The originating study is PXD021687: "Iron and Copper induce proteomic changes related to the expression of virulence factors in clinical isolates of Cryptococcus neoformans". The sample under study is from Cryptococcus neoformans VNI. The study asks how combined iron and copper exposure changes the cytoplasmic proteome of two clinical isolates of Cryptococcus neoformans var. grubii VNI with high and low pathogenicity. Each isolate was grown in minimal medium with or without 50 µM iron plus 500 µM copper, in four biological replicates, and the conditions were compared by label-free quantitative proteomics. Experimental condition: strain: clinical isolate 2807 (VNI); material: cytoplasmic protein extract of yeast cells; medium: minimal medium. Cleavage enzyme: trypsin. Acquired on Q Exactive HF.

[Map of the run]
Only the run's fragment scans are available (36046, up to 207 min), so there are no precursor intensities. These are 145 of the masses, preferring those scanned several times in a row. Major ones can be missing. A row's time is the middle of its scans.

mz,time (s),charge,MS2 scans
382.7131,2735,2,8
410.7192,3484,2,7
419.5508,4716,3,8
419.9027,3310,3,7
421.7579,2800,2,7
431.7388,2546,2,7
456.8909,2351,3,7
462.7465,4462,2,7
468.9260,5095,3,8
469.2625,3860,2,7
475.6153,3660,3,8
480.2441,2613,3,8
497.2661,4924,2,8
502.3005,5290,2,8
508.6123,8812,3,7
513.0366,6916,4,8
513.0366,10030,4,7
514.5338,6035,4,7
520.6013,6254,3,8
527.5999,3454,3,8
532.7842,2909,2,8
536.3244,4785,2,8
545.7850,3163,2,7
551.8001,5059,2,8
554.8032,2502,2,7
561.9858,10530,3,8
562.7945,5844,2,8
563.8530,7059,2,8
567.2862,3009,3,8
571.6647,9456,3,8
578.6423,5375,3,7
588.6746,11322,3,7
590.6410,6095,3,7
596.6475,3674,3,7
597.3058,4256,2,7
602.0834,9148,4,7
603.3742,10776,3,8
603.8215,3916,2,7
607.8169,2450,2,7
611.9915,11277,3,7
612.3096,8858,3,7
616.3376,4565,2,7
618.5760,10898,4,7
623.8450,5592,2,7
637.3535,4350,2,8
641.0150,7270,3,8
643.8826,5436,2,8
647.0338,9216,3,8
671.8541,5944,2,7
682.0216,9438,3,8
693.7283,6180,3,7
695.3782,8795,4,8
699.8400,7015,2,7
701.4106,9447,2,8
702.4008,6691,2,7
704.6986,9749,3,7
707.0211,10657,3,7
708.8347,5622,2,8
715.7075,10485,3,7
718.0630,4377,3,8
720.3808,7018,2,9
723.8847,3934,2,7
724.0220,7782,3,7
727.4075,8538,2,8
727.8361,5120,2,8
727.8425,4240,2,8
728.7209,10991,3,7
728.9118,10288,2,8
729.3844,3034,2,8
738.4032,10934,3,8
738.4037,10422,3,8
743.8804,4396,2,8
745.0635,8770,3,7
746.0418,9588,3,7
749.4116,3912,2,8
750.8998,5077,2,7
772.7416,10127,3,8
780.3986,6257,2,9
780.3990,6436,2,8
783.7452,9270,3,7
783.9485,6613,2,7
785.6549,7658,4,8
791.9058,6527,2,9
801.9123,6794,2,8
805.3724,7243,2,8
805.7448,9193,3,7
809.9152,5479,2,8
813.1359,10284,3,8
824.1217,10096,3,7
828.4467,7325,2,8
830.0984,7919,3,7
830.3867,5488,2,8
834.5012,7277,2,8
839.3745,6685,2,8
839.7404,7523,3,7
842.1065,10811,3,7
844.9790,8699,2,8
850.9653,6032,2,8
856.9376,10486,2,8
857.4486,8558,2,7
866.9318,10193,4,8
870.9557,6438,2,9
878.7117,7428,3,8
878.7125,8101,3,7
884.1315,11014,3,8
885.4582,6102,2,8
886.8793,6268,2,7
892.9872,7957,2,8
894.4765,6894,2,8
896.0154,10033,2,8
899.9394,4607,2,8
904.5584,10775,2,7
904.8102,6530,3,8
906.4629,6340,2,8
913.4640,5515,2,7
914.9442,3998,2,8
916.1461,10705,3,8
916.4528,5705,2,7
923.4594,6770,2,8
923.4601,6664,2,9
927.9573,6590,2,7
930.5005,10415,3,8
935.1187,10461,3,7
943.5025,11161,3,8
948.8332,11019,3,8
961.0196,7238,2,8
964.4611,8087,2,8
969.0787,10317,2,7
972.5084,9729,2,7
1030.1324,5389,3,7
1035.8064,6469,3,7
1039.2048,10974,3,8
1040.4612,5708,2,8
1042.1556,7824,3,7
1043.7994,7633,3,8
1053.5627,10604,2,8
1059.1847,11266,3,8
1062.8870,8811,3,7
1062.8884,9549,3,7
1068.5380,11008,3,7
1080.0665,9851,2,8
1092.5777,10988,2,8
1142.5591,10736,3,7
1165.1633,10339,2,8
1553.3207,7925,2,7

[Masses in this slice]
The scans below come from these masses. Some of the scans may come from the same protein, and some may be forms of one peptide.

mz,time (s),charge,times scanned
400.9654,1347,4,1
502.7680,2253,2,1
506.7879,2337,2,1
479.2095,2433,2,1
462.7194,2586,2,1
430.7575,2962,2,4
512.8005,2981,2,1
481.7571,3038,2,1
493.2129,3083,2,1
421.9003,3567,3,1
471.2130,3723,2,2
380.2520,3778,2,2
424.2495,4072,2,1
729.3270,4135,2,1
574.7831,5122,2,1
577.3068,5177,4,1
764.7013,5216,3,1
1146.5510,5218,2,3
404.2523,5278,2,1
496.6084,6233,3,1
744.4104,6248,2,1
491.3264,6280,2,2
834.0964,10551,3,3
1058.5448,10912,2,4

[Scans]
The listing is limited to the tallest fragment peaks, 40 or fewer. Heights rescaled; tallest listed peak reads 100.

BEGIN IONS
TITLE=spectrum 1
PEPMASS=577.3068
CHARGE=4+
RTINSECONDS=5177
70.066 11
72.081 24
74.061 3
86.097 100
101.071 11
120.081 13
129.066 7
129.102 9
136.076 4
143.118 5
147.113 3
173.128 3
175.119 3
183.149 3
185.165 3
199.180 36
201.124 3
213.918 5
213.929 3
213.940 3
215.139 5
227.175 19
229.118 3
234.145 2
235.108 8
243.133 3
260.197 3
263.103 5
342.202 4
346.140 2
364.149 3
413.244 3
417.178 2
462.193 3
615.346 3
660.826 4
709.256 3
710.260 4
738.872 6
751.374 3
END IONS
Potential peptides: not identified

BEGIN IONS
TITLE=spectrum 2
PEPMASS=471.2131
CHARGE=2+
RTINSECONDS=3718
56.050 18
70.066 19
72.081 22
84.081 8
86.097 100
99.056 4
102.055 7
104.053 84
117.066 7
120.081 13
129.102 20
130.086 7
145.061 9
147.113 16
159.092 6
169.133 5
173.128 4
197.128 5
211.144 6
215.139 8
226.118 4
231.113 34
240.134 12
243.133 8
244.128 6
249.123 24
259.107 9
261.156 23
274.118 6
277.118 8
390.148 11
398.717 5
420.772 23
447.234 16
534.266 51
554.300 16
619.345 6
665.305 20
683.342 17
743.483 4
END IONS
Potential peptides:
#1 EFMSWNK: 99%
Annotated peaks: 147.113 [y1], 261.156 [y2], 447.234 [y3], 534.266 [y4], 665.305 [y5], 277.118 [b2], 129.102 [y1-H2O], 130.086 [y1-NH3], 244.128 [y2-NH3], 259.107 [b2-H2O], 390.148 [b3-H2O], 102.055 [a1], 249.123 [a2], 274.118 [int SW], 84.081 [K-NH3 immonium], 104.053 [M immonium], 120.081 [F immonium], 159.092 [W immonium]

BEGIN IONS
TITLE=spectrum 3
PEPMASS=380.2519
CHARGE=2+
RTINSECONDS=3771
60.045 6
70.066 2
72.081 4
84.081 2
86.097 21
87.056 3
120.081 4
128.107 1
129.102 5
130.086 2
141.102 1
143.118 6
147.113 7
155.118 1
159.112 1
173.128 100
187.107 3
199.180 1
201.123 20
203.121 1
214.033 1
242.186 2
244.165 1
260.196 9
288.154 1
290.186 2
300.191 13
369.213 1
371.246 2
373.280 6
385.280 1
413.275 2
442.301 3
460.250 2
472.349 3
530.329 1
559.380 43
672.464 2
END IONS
Potential peptides:
#1 SLSVLLK: 99%
Annotated peaks: 147.113 [y1], 260.196 [y2], 373.280 [y3], 472.349 [y4], 559.380 [y5], 672.464 [y6], 201.123 [b2], 288.154 [b3], 129.102 [y1-H2O], 130.086 [y1-NH3], 242.186 [y2-H2O], 369.213 [b4-H2O], 60.045 [a1], 173.128 [a2], 371.246 [precursor-H2O^2], 159.112 [int SV-CO], 187.107 [int SV], 300.191 [int LSV], 413.275 [int LSVL], 72.081 [V immonium], 84.081 [K-NH3 immonium], 86.097 [L/I immonium]

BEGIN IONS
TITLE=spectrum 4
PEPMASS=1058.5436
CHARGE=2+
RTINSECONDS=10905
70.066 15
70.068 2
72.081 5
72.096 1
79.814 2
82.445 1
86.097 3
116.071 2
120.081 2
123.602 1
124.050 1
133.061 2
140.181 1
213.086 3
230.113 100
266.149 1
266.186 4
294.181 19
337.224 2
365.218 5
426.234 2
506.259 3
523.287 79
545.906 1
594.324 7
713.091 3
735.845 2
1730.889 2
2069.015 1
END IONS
Potential peptides: no confident match

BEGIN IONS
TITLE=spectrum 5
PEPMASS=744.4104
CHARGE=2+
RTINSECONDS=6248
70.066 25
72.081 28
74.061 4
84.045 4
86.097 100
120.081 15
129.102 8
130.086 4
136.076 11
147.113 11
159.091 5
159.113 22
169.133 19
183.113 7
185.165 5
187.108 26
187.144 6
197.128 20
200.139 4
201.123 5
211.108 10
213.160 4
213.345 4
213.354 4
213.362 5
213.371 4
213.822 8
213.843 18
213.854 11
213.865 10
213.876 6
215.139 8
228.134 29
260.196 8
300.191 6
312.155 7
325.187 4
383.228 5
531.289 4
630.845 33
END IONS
Potential peptides:
#1 LNPVDEGINYIIK: 90%
Annotated peaks: 147.113 [y1], 260.196 [y2], 630.845 [y11^2], 228.134 [b2], 325.187 [b3], 129.102 [y1-H2O], 130.086 [y1-NH3], 211.108 [b2-NH3], 200.139 [a2], 169.133 [int PV-CO], 197.128 [int PV], 312.155 [int PVD], 70.066 [P immonium], 72.081 [V immonium], 84.045 [E-H2O immonium], 86.097 [L/I immonium], 136.076 [Y immonium]

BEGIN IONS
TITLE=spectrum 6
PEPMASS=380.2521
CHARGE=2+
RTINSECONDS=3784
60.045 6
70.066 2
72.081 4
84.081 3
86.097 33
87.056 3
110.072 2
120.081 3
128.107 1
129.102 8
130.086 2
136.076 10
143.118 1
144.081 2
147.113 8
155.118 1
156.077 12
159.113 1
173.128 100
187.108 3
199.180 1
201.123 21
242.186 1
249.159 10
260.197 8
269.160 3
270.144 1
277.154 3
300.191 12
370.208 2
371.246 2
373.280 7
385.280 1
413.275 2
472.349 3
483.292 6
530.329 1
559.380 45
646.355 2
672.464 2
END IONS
The same precursor as scan 3 and at about the same time. The peaks in common include scan 3's b2, y1, y2, y3, y4, y5 and y6.
Potential peptides:
#1 SLSVLLK: 99%
Annotated peaks: 147.113 [y1], 260.197 [y2], 373.280 [y3], 472.349 [y4], 559.380 [y5], 672.464 [y6], 201.123 [b2], 129.102 [y1-H2O], 130.086 [y1-NH3], 242.186 [y2-H2O], 270.144 [b3-H2O], 60.045 [a1], 173.128 [a2], 371.246 [precursor-H2O^2], 159.113 [int SV-CO], 187.108 [int SV], 300.191 [int LSV], 413.275 [int LSVL], 72.081 [V immonium], 84.081 [K-NH3 immonium], 86.097 [L/I immonium]

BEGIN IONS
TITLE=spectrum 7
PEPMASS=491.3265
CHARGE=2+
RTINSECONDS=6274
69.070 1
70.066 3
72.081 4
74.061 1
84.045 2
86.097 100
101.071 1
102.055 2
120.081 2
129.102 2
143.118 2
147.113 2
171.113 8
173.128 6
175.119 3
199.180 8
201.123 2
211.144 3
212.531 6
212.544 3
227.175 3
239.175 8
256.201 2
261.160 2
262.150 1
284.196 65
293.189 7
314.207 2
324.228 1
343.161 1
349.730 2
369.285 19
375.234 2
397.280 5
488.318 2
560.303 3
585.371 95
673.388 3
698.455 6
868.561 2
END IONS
Potential peptides:
#1 LGLIPLISR: 99%
Annotated peaks: 175.119 [y1], 262.150 [y2], 375.234 [y3], 488.318 [y4], 585.371 [y5], 293.189 [y5^2], 698.455 [y6], 349.730 [y6^2], 868.561 [y8], 171.113 [b2], 284.196 [b3], 397.280 [b4], 143.118 [a2], 256.201 [a3], 369.285 [a4], 173.128 [int IS-CO], 199.180 [int LI-CO], 201.123 [int IS], 211.144 [int IP], 227.175 [int LI], 314.207 [int LIS], 324.228 [int LIP], 70.066 [P immonium], 86.097 [L/I immonium]

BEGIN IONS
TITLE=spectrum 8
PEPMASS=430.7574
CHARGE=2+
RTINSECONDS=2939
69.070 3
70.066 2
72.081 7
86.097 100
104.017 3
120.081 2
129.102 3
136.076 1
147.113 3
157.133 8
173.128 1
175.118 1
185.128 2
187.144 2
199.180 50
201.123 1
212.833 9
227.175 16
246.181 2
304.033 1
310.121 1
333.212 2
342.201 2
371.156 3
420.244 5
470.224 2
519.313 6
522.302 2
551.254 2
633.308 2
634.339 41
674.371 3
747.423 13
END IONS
Potential peptides:
#1 ILDVSSVK: 99%
Annotated peaks: 147.113 [y1], 246.181 [y2], 333.212 [y3], 420.244 [y4], 519.313 [y5], 634.339 [y6], 747.423 [y7], 227.175 [b2], 342.201 [b3], 129.102 [y1-H2O], 199.180 [a2], 72.081 [V immonium], 86.097 [L/I immonium]

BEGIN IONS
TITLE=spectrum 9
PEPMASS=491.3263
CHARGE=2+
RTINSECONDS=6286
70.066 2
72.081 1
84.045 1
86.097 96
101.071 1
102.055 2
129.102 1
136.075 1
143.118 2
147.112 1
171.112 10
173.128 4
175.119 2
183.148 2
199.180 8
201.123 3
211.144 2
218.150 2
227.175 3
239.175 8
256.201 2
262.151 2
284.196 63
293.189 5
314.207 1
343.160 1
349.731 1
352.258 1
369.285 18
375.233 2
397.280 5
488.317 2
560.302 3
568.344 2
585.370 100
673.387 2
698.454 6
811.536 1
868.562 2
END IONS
Same precursor as scan 7 and at about the same time. The peaks in common include that scan's y2, y3, y4, y5, y5^2, y6, y6^2 and y8.
Potential peptides:
#1 LGLIPLISR: 99%
Annotated peaks: 175.119 [y1], 262.151 [y2], 375.233 [y3], 488.317 [y4], 585.370 [y5], 293.189 [y5^2], 698.454 [y6], 349.731 [y6^2], 811.536 [y7], 868.562 [y8], 171.112 [b2], 284.196 [b3], 397.280 [b4], 568.344 [y5-NH3], 143.118 [a2], 256.201 [a3], 369.285 [a4], 173.128 [int IS-CO], 183.148 [int IP-CO], 199.180 [int LI-CO], 201.123 [int IS], 211.144 [int IP], 227.175 [int LI], 314.207 [int LIS], 70.066 [P immonium], 86.097 [L/I immonium]

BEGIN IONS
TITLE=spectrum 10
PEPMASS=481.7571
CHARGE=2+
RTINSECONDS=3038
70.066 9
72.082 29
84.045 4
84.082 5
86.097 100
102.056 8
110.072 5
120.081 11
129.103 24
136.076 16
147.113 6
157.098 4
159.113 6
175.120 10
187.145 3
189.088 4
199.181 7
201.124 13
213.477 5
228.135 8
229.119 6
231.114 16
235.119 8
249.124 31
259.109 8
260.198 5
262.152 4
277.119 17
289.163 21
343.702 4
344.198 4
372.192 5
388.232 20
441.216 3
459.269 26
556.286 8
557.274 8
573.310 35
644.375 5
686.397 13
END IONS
Potential peptides:
#1 EFLNAVNR: 99%
Annotated peaks: 175.120 [y1], 289.163 [y2], 388.232 [y3], 459.269 [y4], 573.310 [y5], 686.397 [y6], 343.702 [y6^2], 277.119 [b2], 556.286 [y5-NH3], 259.109 [b2-H2O], 372.192 [b3-H2O], 557.274 [b5-H2O], 102.056 [a1], 249.124 [a2], 228.135 [int LN], 72.082 [V immonium], 84.045 [E-H2O immonium], 86.097 [L/I immonium], 120.081 [F immonium]

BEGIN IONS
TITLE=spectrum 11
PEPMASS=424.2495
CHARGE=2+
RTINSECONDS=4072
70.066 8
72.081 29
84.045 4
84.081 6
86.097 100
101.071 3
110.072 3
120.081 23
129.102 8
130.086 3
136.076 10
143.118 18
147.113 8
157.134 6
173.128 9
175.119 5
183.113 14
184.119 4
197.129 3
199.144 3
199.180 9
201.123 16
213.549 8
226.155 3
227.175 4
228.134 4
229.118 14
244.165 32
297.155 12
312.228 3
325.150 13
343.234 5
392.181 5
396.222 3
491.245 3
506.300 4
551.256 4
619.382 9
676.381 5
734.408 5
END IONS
Potential peptides:
#1 LDLYVPK: 99%
Annotated peaks: 147.113 [y1], 244.165 [y2], 343.234 [y3], 506.300 [y4], 619.382 [y5], 734.408 [y6], 229.118 [b2], 129.102 [y1-H2O], 130.086 [y1-NH3], 226.155 [y2-H2O], 201.123 [a2], 197.129 [int VP], 392.181 [int DLY], 70.066 [P immonium], 72.081 [V immonium], 84.081 [K-NH3 immonium], 86.097 [L/I immonium], 136.076 [Y immonium]

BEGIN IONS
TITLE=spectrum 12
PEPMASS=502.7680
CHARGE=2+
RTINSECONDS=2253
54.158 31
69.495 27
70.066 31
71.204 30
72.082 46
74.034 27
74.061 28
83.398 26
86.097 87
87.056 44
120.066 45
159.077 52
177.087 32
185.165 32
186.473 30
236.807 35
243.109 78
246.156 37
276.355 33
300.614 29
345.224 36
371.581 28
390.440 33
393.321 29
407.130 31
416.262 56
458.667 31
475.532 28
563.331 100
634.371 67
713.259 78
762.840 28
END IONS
Potential peptides:
#1 GANQAFAVAR: 99%
Annotated peaks: 246.156 [y2], 345.224 [y3], 416.262 [y4], 563.331 [y5], 634.371 [y6], 243.109 [b3], 72.082 [V immonium], 87.056 [N immonium]

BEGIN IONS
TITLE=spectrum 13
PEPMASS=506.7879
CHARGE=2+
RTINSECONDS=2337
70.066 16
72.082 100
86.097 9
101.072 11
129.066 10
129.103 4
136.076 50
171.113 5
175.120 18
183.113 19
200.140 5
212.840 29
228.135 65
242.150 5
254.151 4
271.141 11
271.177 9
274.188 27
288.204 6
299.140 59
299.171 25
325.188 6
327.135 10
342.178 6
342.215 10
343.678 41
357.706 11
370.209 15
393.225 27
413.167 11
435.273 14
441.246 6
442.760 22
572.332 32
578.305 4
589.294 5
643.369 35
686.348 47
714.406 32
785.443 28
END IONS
Potential peptides: not identified

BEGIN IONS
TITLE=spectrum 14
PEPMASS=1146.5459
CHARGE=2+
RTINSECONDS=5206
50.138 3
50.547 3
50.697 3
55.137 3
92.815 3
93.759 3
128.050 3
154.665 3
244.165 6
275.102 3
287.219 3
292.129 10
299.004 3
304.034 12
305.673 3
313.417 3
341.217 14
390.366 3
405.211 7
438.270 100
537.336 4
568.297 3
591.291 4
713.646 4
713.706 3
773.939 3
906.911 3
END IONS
Potential peptides:
#1 YQLWENGQSGESNYVVPPPK: 90%
Annotated peaks: 244.165 [y2], 341.217 [y3], 438.270 [y4], 537.336 [y5], 292.129 [b2], 405.211 [b3], 591.291 [b4], 275.102 [b2-NH3]

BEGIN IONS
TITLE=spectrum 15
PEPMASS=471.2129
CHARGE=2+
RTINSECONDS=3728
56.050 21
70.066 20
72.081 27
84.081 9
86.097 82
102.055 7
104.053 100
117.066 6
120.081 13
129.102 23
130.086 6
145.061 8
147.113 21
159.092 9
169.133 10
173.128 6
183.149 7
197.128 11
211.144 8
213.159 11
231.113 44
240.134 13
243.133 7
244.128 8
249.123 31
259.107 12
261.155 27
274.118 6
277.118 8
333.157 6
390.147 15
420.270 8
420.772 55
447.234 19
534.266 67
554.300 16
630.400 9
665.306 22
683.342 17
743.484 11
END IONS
Same precursor as scan 2 and at about the same time. Recurring here: that scan's b2, y1, y2, y3, y4 and y5.
Potential peptides:
#1 EFMSWNK: 99%
Annotated peaks: 147.113 [y1], 261.155 [y2], 447.234 [y3], 534.266 [y4], 665.306 [y5], 333.157 [y5^2], 277.118 [b2], 129.102 [y1-H2O], 130.086 [y1-NH3], 244.128 [y2-NH3], 259.107 [b2-H2O], 390.147 [b3-H2O], 102.055 [a1], 249.123 [a2], 274.118 [int SW], 84.081 [K-NH3 immonium], 104.053 [M immonium], 120.081 [F immonium], 159.092 [W immonium]

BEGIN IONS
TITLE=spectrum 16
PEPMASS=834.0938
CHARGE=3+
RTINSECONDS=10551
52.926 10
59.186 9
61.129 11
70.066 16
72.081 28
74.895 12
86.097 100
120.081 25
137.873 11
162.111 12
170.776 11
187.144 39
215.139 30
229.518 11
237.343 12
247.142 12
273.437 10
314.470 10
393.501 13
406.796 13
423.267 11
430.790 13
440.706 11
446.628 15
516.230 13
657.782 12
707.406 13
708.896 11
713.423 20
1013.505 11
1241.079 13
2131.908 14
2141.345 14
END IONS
Potential peptides: unidentified

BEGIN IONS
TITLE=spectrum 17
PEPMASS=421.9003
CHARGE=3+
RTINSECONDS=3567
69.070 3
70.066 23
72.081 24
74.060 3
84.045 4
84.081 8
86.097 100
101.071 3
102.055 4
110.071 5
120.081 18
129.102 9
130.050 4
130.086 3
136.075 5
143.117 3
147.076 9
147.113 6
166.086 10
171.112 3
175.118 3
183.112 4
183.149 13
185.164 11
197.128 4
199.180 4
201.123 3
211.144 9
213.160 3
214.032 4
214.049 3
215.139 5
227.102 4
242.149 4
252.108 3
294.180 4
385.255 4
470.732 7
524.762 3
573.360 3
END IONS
Potential peptides: no confident match

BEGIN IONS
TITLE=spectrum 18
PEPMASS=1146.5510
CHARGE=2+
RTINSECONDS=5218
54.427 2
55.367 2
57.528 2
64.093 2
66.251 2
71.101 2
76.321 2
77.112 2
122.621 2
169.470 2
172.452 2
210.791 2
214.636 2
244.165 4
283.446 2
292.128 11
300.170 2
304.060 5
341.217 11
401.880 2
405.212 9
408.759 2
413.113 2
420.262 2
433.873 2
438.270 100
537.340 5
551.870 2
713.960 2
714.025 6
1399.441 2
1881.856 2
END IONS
The same precursor as scan 14 and at about the same time. The peaks in common include that scan's b2, b3, y2, y3, y4 and y5.
Potential peptides:
#1 YQLWENGQSGESNYVVPPPK: 90%
Annotated peaks: 244.165 [y2], 341.217 [y3], 438.270 [y4], 537.340 [y5], 292.128 [b2], 405.212 [b3], 420.262 [y4-H2O], 300.170 [int LW]

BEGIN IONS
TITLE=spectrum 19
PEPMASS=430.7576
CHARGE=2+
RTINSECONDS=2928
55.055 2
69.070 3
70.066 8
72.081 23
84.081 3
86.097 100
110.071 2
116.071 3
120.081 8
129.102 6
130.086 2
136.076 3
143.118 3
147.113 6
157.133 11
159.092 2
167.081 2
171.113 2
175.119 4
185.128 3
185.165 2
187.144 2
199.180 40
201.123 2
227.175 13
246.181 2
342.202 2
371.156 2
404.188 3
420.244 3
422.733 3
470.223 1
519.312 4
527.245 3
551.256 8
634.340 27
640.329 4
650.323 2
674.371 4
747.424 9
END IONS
Same precursor as scan 8 and at about the same time. Recurring here: scan 8's b2, b3, y1, y2, y4, y5, y6 and y7.
Potential peptides:
#1 ILDVSSVK: 99%
Annotated peaks: 147.113 [y1], 246.181 [y2], 420.244 [y4], 519.312 [y5], 634.340 [y6], 747.424 [y7], 227.175 [b2], 342.202 [b3], 129.102 [y1-H2O], 130.086 [y1-NH3], 199.180 [a2], 72.081 [V immonium], 84.081 [K-NH3 immonium], 86.097 [L/I immonium]

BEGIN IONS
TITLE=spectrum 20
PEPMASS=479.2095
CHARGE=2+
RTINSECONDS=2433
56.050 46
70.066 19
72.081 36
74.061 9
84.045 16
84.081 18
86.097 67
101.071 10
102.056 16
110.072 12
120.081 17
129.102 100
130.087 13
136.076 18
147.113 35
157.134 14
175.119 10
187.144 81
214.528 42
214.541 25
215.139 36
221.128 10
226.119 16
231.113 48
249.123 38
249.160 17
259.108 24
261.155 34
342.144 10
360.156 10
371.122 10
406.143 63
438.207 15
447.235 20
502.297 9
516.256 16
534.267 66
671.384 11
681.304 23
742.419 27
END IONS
Relative to scan 2, this peptide measures about 15.99 Da heavier. Recurring here: that scan's y1, y2, y3 and y4. Shifted by that mass: scan 2's y5 to 681.304.
Potential peptides:
#1 EFM(ox)SWNK: 99%
Annotated peaks: 147.113 [y1], 261.155 [y2], 447.235 [y3], 534.267 [y4], 681.304 [y5], 129.102 [y1-H2O], 130.087 [y1-NH3], 516.256 [y4-H2O], 259.108 [b2-H2O], 360.156 [b3-CH4SO], 406.143 [b3-H2O], 102.056 [a1], 249.123 [a2], 84.045 [E-H2O immonium], 84.081 [K-NH3 immonium], 120.081 [F immonium]

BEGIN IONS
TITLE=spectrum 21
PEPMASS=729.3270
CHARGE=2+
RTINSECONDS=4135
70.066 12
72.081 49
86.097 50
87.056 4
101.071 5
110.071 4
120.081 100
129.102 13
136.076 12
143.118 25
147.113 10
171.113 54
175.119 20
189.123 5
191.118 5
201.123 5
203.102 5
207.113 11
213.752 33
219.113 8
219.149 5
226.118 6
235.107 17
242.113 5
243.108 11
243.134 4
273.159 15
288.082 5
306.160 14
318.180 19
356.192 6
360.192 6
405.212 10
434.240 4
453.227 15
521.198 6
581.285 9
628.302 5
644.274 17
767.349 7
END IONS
Potential peptides:
#1 VAFSGNDGEQFMR: 99%
Annotated peaks: 175.119 [y1], 306.160 [y2], 453.227 [y3], 581.285 [y4], 767.349 [y6], 644.274 [y11^2], 171.113 [b2], 318.180 [b3], 405.212 [b4], 143.118 [a2], 191.118 [int AF-CO], 207.113 [int FS-CO], 219.113 [int AF], 235.107 [int FS], 72.081 [V immonium], 87.056 [N immonium], 101.071 [Q immonium], 120.081 [F immonium]

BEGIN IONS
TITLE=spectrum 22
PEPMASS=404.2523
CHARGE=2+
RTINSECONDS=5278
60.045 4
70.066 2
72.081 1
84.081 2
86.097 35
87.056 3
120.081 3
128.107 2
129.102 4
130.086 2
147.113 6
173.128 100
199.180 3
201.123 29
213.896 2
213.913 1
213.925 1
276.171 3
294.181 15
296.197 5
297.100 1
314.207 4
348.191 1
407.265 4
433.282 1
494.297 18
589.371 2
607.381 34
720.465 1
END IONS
Potential peptides:
#1 SLISIFK: 99%
Annotated peaks: 147.113 [y1], 294.181 [y2], 407.265 [y3], 494.297 [y4], 607.381 [y5], 720.465 [y6], 201.123 [b2], 314.207 [b3], 129.102 [y1-H2O], 130.086 [y1-NH3], 276.171 [y2-H2O], 589.371 [y5-H2O], 296.197 [b3-H2O], 60.045 [a1], 173.128 [a2], 348.191 [int SIF], 84.081 [K-NH3 immonium], 86.097 [L/I immonium], 120.081 [F immonium]

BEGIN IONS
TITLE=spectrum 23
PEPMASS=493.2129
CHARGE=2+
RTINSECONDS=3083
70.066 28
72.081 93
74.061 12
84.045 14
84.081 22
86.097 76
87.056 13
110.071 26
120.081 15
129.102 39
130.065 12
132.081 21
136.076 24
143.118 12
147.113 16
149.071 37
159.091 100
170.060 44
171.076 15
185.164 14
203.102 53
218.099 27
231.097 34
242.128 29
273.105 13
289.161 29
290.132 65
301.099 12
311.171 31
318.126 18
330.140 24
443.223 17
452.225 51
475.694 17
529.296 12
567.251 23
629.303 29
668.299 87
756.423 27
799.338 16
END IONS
Potential peptides:
#1 WMTDYGGR: 99%
Annotated peaks: 289.161 [y3], 452.225 [y4], 567.251 [y5], 668.299 [y6], 799.338 [y7], 318.126 [b2], 218.099 [y4-NH3^2], 290.132 [a2], 74.061 [T immonium], 136.076 [Y immonium], 159.091 [W immonium]

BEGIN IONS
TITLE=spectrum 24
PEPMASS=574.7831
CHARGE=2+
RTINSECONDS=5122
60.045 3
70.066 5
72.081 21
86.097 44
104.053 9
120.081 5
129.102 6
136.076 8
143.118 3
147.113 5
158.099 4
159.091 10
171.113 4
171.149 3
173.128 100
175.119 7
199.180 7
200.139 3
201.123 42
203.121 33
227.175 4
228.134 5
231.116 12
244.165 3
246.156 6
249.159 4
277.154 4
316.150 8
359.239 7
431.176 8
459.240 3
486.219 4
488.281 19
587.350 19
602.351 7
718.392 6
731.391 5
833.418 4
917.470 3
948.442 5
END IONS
Potential peptides:
#1 SLDDMVELAR: 99%
Annotated peaks: 175.119 [y1], 246.156 [y2], 359.239 [y3], 488.281 [y4], 587.350 [y5], 718.392 [y6], 833.418 [y7], 948.442 [y8], 201.123 [b2], 316.150 [b3], 431.176 [b4], 60.045 [a1], 173.128 [a2], 203.121 [int MV-CO], 231.116 [int MV], 72.081 [V immonium], 86.097 [L/I immonium], 104.053 [M immonium]

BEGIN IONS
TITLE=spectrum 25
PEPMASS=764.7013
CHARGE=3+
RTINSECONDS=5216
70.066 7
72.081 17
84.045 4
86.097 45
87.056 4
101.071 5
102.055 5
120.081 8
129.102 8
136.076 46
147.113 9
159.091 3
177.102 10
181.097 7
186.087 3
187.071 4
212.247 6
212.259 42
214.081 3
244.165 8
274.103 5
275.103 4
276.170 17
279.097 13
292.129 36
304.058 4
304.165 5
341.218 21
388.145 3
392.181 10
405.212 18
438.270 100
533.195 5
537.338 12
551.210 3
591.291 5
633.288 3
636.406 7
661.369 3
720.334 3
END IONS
Same neutral mass as scan 14, in a different charge state and at about the same time. Shared peaks include that scan's b2, b3, b4, y2, y3, y4 and y5.
Potential peptides:
#1 YQLWENGQSGESNYVVPPPK: 99%
Annotated peaks: 147.113 [y1], 244.165 [y2], 341.218 [y3], 438.270 [y4], 537.338 [y5], 636.406 [y6], 292.129 [b2], 405.212 [b3], 591.291 [b4], 720.334 [b5], 129.102 [y1-H2O], 275.103 [b2-NH3], 186.087 [int GQ], 187.071 [int GE], 274.103 [int SGE], 388.145 [int GESN], 70.066 [P immonium], 72.081 [V immonium], 84.045 [E-H2O immonium], 86.097 [L/I immonium], 87.056 [N immonium], 101.071 [Q immonium], 102.055 [E immonium], 136.076 [Y immonium], 159.091 [W immonium]

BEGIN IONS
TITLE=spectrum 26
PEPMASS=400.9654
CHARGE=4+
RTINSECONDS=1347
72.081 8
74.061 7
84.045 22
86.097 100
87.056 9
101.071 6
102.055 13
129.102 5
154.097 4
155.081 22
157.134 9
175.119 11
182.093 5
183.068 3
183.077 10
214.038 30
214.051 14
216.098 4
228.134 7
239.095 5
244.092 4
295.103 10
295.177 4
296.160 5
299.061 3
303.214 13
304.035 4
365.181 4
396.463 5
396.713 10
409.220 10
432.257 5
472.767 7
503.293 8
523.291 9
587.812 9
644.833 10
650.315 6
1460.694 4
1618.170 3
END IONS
Potential peptides:
#1 QALNETDRVAAEKR: 99%
Annotated peaks: 175.119 [y1], 303.214 [y2], 432.257 [y3], 503.293 [y4], 472.767 [y8^2], 523.291 [y9^2], 587.812 [y10^2], 644.833 [y11^2], 182.093 [b2-H2O], 183.077 [b2-NH3], 295.177 [b3-H2O], 296.160 [b3-NH3], 409.220 [b4-H2O], 101.071 [a1], 396.463 [precursor-H2O^4], 396.713 [precursor-NH3^4], 216.098 [int NE-CO], 228.134 [int LN], 244.092 [int NE], 72.081 [V immonium], 74.061 [T immonium], 84.045 [E-H2O immonium], 86.097 [L/I immonium], 87.056 [N immonium], 102.055 [E immonium]

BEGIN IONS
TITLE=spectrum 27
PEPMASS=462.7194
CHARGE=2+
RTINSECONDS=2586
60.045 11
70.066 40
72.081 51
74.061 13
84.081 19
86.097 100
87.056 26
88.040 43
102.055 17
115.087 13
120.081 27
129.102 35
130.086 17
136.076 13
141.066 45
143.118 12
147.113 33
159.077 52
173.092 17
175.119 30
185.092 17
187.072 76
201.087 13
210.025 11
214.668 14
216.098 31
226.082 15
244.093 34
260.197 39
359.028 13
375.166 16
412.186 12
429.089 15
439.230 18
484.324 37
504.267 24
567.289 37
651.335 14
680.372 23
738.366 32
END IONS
Potential peptides:
#1 ADSFEDIK: 99%
Annotated peaks: 147.113 [y1], 260.197 [y2], 504.267 [y4], 651.335 [y5], 738.366 [y6], 187.072 [b2], 129.102 [y1-H2O], 130.086 [y1-NH3], 159.077 [a2], 60.045 [S immonium], 84.081 [K-NH3 immonium], 86.097 [L/I immonium], 88.040 [D immonium], 102.055 [E immonium], 120.081 [F immonium]

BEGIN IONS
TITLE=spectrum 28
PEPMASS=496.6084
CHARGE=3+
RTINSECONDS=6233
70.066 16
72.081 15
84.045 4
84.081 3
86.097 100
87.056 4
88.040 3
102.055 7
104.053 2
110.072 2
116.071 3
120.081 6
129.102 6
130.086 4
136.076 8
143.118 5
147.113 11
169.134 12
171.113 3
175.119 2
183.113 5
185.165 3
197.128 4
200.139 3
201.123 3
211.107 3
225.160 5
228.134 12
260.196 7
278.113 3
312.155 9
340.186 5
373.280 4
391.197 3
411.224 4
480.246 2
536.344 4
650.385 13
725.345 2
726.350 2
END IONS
The same neutral mass as scan 5, in a different charge state and at about the same time. The peaks in common include that scan's b2, y1 and y2.
Potential peptides:
#1 LNPVDEGINYIIK: 99%
Annotated peaks: 147.113 [y1], 260.196 [y2], 373.280 [y3], 536.344 [y4], 650.385 [y5], 228.134 [b2], 725.345 [b7], 129.102 [y1-H2O], 130.086 [y1-NH3], 211.107 [b2-NH3], 200.139 [a2], 143.118 [int GI-CO], 169.134 [int PV-CO], 171.113 [int GI], 197.128 [int PV], 278.113 [int NY], 312.155 [int PVD], 391.197 [int INY], 70.066 [P immonium], 72.081 [V immonium], 84.045 [E-H2O immonium], 84.081 [K-NH3 immonium], 86.097 [L/I immonium], 87.056 [N immonium], 88.040 [D immonium], 102.055 [E immonium], 136.076 [Y immonium]

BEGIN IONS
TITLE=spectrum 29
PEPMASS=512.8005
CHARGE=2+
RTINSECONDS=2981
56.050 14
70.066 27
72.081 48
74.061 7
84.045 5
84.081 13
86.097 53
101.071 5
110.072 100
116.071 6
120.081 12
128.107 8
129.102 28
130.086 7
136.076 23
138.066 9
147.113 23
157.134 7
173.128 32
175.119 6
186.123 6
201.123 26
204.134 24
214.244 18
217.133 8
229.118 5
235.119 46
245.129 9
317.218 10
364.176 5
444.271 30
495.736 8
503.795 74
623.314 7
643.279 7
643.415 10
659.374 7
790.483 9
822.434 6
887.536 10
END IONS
Potential peptides:
#1 HPFVVQLGK: 99%
Annotated peaks: 147.113 [y1], 204.134 [y2], 317.218 [y3], 643.415 [y6], 790.483 [y7], 887.536 [y8], 444.271 [y8^2], 235.119 [b2], 129.102 [y1-H2O], 130.086 [y1-NH3], 186.123 [y2-H2O], 364.176 [b3-H2O], 503.795 [precursor-H2O^2], 217.133 [int PF-CO], 245.129 [int PF], 70.066 [P immonium], 72.081 [V immonium], 84.045 [Q-NH3 immonium], 84.081 [K-NH3 immonium], 86.097 [L/I immonium], 101.071 [Q immonium], 110.072 [H immonium], 120.081 [F immonium]

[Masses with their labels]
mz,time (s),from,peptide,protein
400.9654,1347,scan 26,QALNETDRVAAEKR,F-type H+-transporting ATPase subunit epsilon (J9VP74)
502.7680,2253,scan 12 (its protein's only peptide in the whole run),GANQAFAVAR,Ribokinase (J9VQ51) (rests on one peptide)
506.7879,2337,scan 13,unassigned,-
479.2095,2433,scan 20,EFM(ox)SWNK,F-type H+-transporting ATPase subunit epsilon (J9VP74)
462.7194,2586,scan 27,ADSFEDIK,Phosphomethylpyrimidine kinase (J9VW12)
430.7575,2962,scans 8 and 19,ILDVSSVK,Oligoribonuclease (J9VDS3)
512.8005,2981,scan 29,HPFVVQLGK,Phosphomethylpyrimidine kinase (J9VW12)
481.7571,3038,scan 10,EFLNAVNR,Phosphomethylpyrimidine kinase (J9VW12)
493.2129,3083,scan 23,WMTDYGGR,Phosphomethylpyrimidine kinase (J9VW12)
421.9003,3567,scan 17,unassigned,-
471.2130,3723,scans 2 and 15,EFMSWNK,F-type H+-transporting ATPase subunit epsilon (J9VP74)
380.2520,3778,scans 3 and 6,SLSVLLK,Phosphomethylpyrimidine kinase (J9VW12)
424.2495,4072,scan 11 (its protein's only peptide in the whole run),LDLYVPK,Alpha/beta hydrolase fold-3 domain-containing protein (J9VR84) (rests on one peptide)
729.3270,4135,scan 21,VAFSGNDGEQFMR,DNA-directed RNA polymerase II subunit RPB3 (J9VNG2)
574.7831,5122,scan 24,SLDDMVELAR,Phosphomethylpyrimidine kinase (J9VW12)
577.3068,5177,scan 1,unassigned,-
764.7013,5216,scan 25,YQLWENGQSGESNYVVPPPK,F-type H+-transporting ATPase subunit epsilon (J9VP74)
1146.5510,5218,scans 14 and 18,YQLWENGQSGESNYVVPPPK,F-type H+-transporting ATPase subunit epsilon (J9VP74)
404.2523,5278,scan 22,SLISIFK,Phosphomethylpyrimidine kinase (J9VW12)
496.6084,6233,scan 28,LNPVDEGINYIIK,Oligoribonuclease (J9VDS3)
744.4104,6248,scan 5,LNPVDEGINYIIK,Oligoribonuclease (J9VDS3)
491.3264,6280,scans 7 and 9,LGLIPLISR,DNA-directed RNA polymerase II subunit RPB3 (J9VNG2)
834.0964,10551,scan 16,unassigned,-
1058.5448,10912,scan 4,unassigned,-

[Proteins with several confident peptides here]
- Scans 2, 14, 15, 18, 20, 25 and 26: 3 peptides of F-type H+-transporting ATPase subunit epsilon (CNAG_00894, J9VP74). These scans cover residues 7-13, 24-37 and 44-63 of its 73 residues.
- Scans 3, 6, 10, 22, 23, 24, 27 and 29: 7 peptides of Phosphomethylpyrimidine kinase (CNAG_03592, J9VW12). These scans cover residues 164-173, 181-187, 290-296, 359-367, 400-407 and 502-517 of its 561 residues.
- Scans 5, 8, 19 and 28: 2 peptides of Oligoribonuclease (CNAG_00288, J9VDS3). These scans cover residues 42-54 and 137-144 of its 214 residues.
- Scans 7, 9 and 21: 2 peptides of DNA-directed RNA polymerase II subunit RPB3 (CNAG_02022, J9VNG2). These scans cover residues 86-94 and 123-135 of its 377 residues.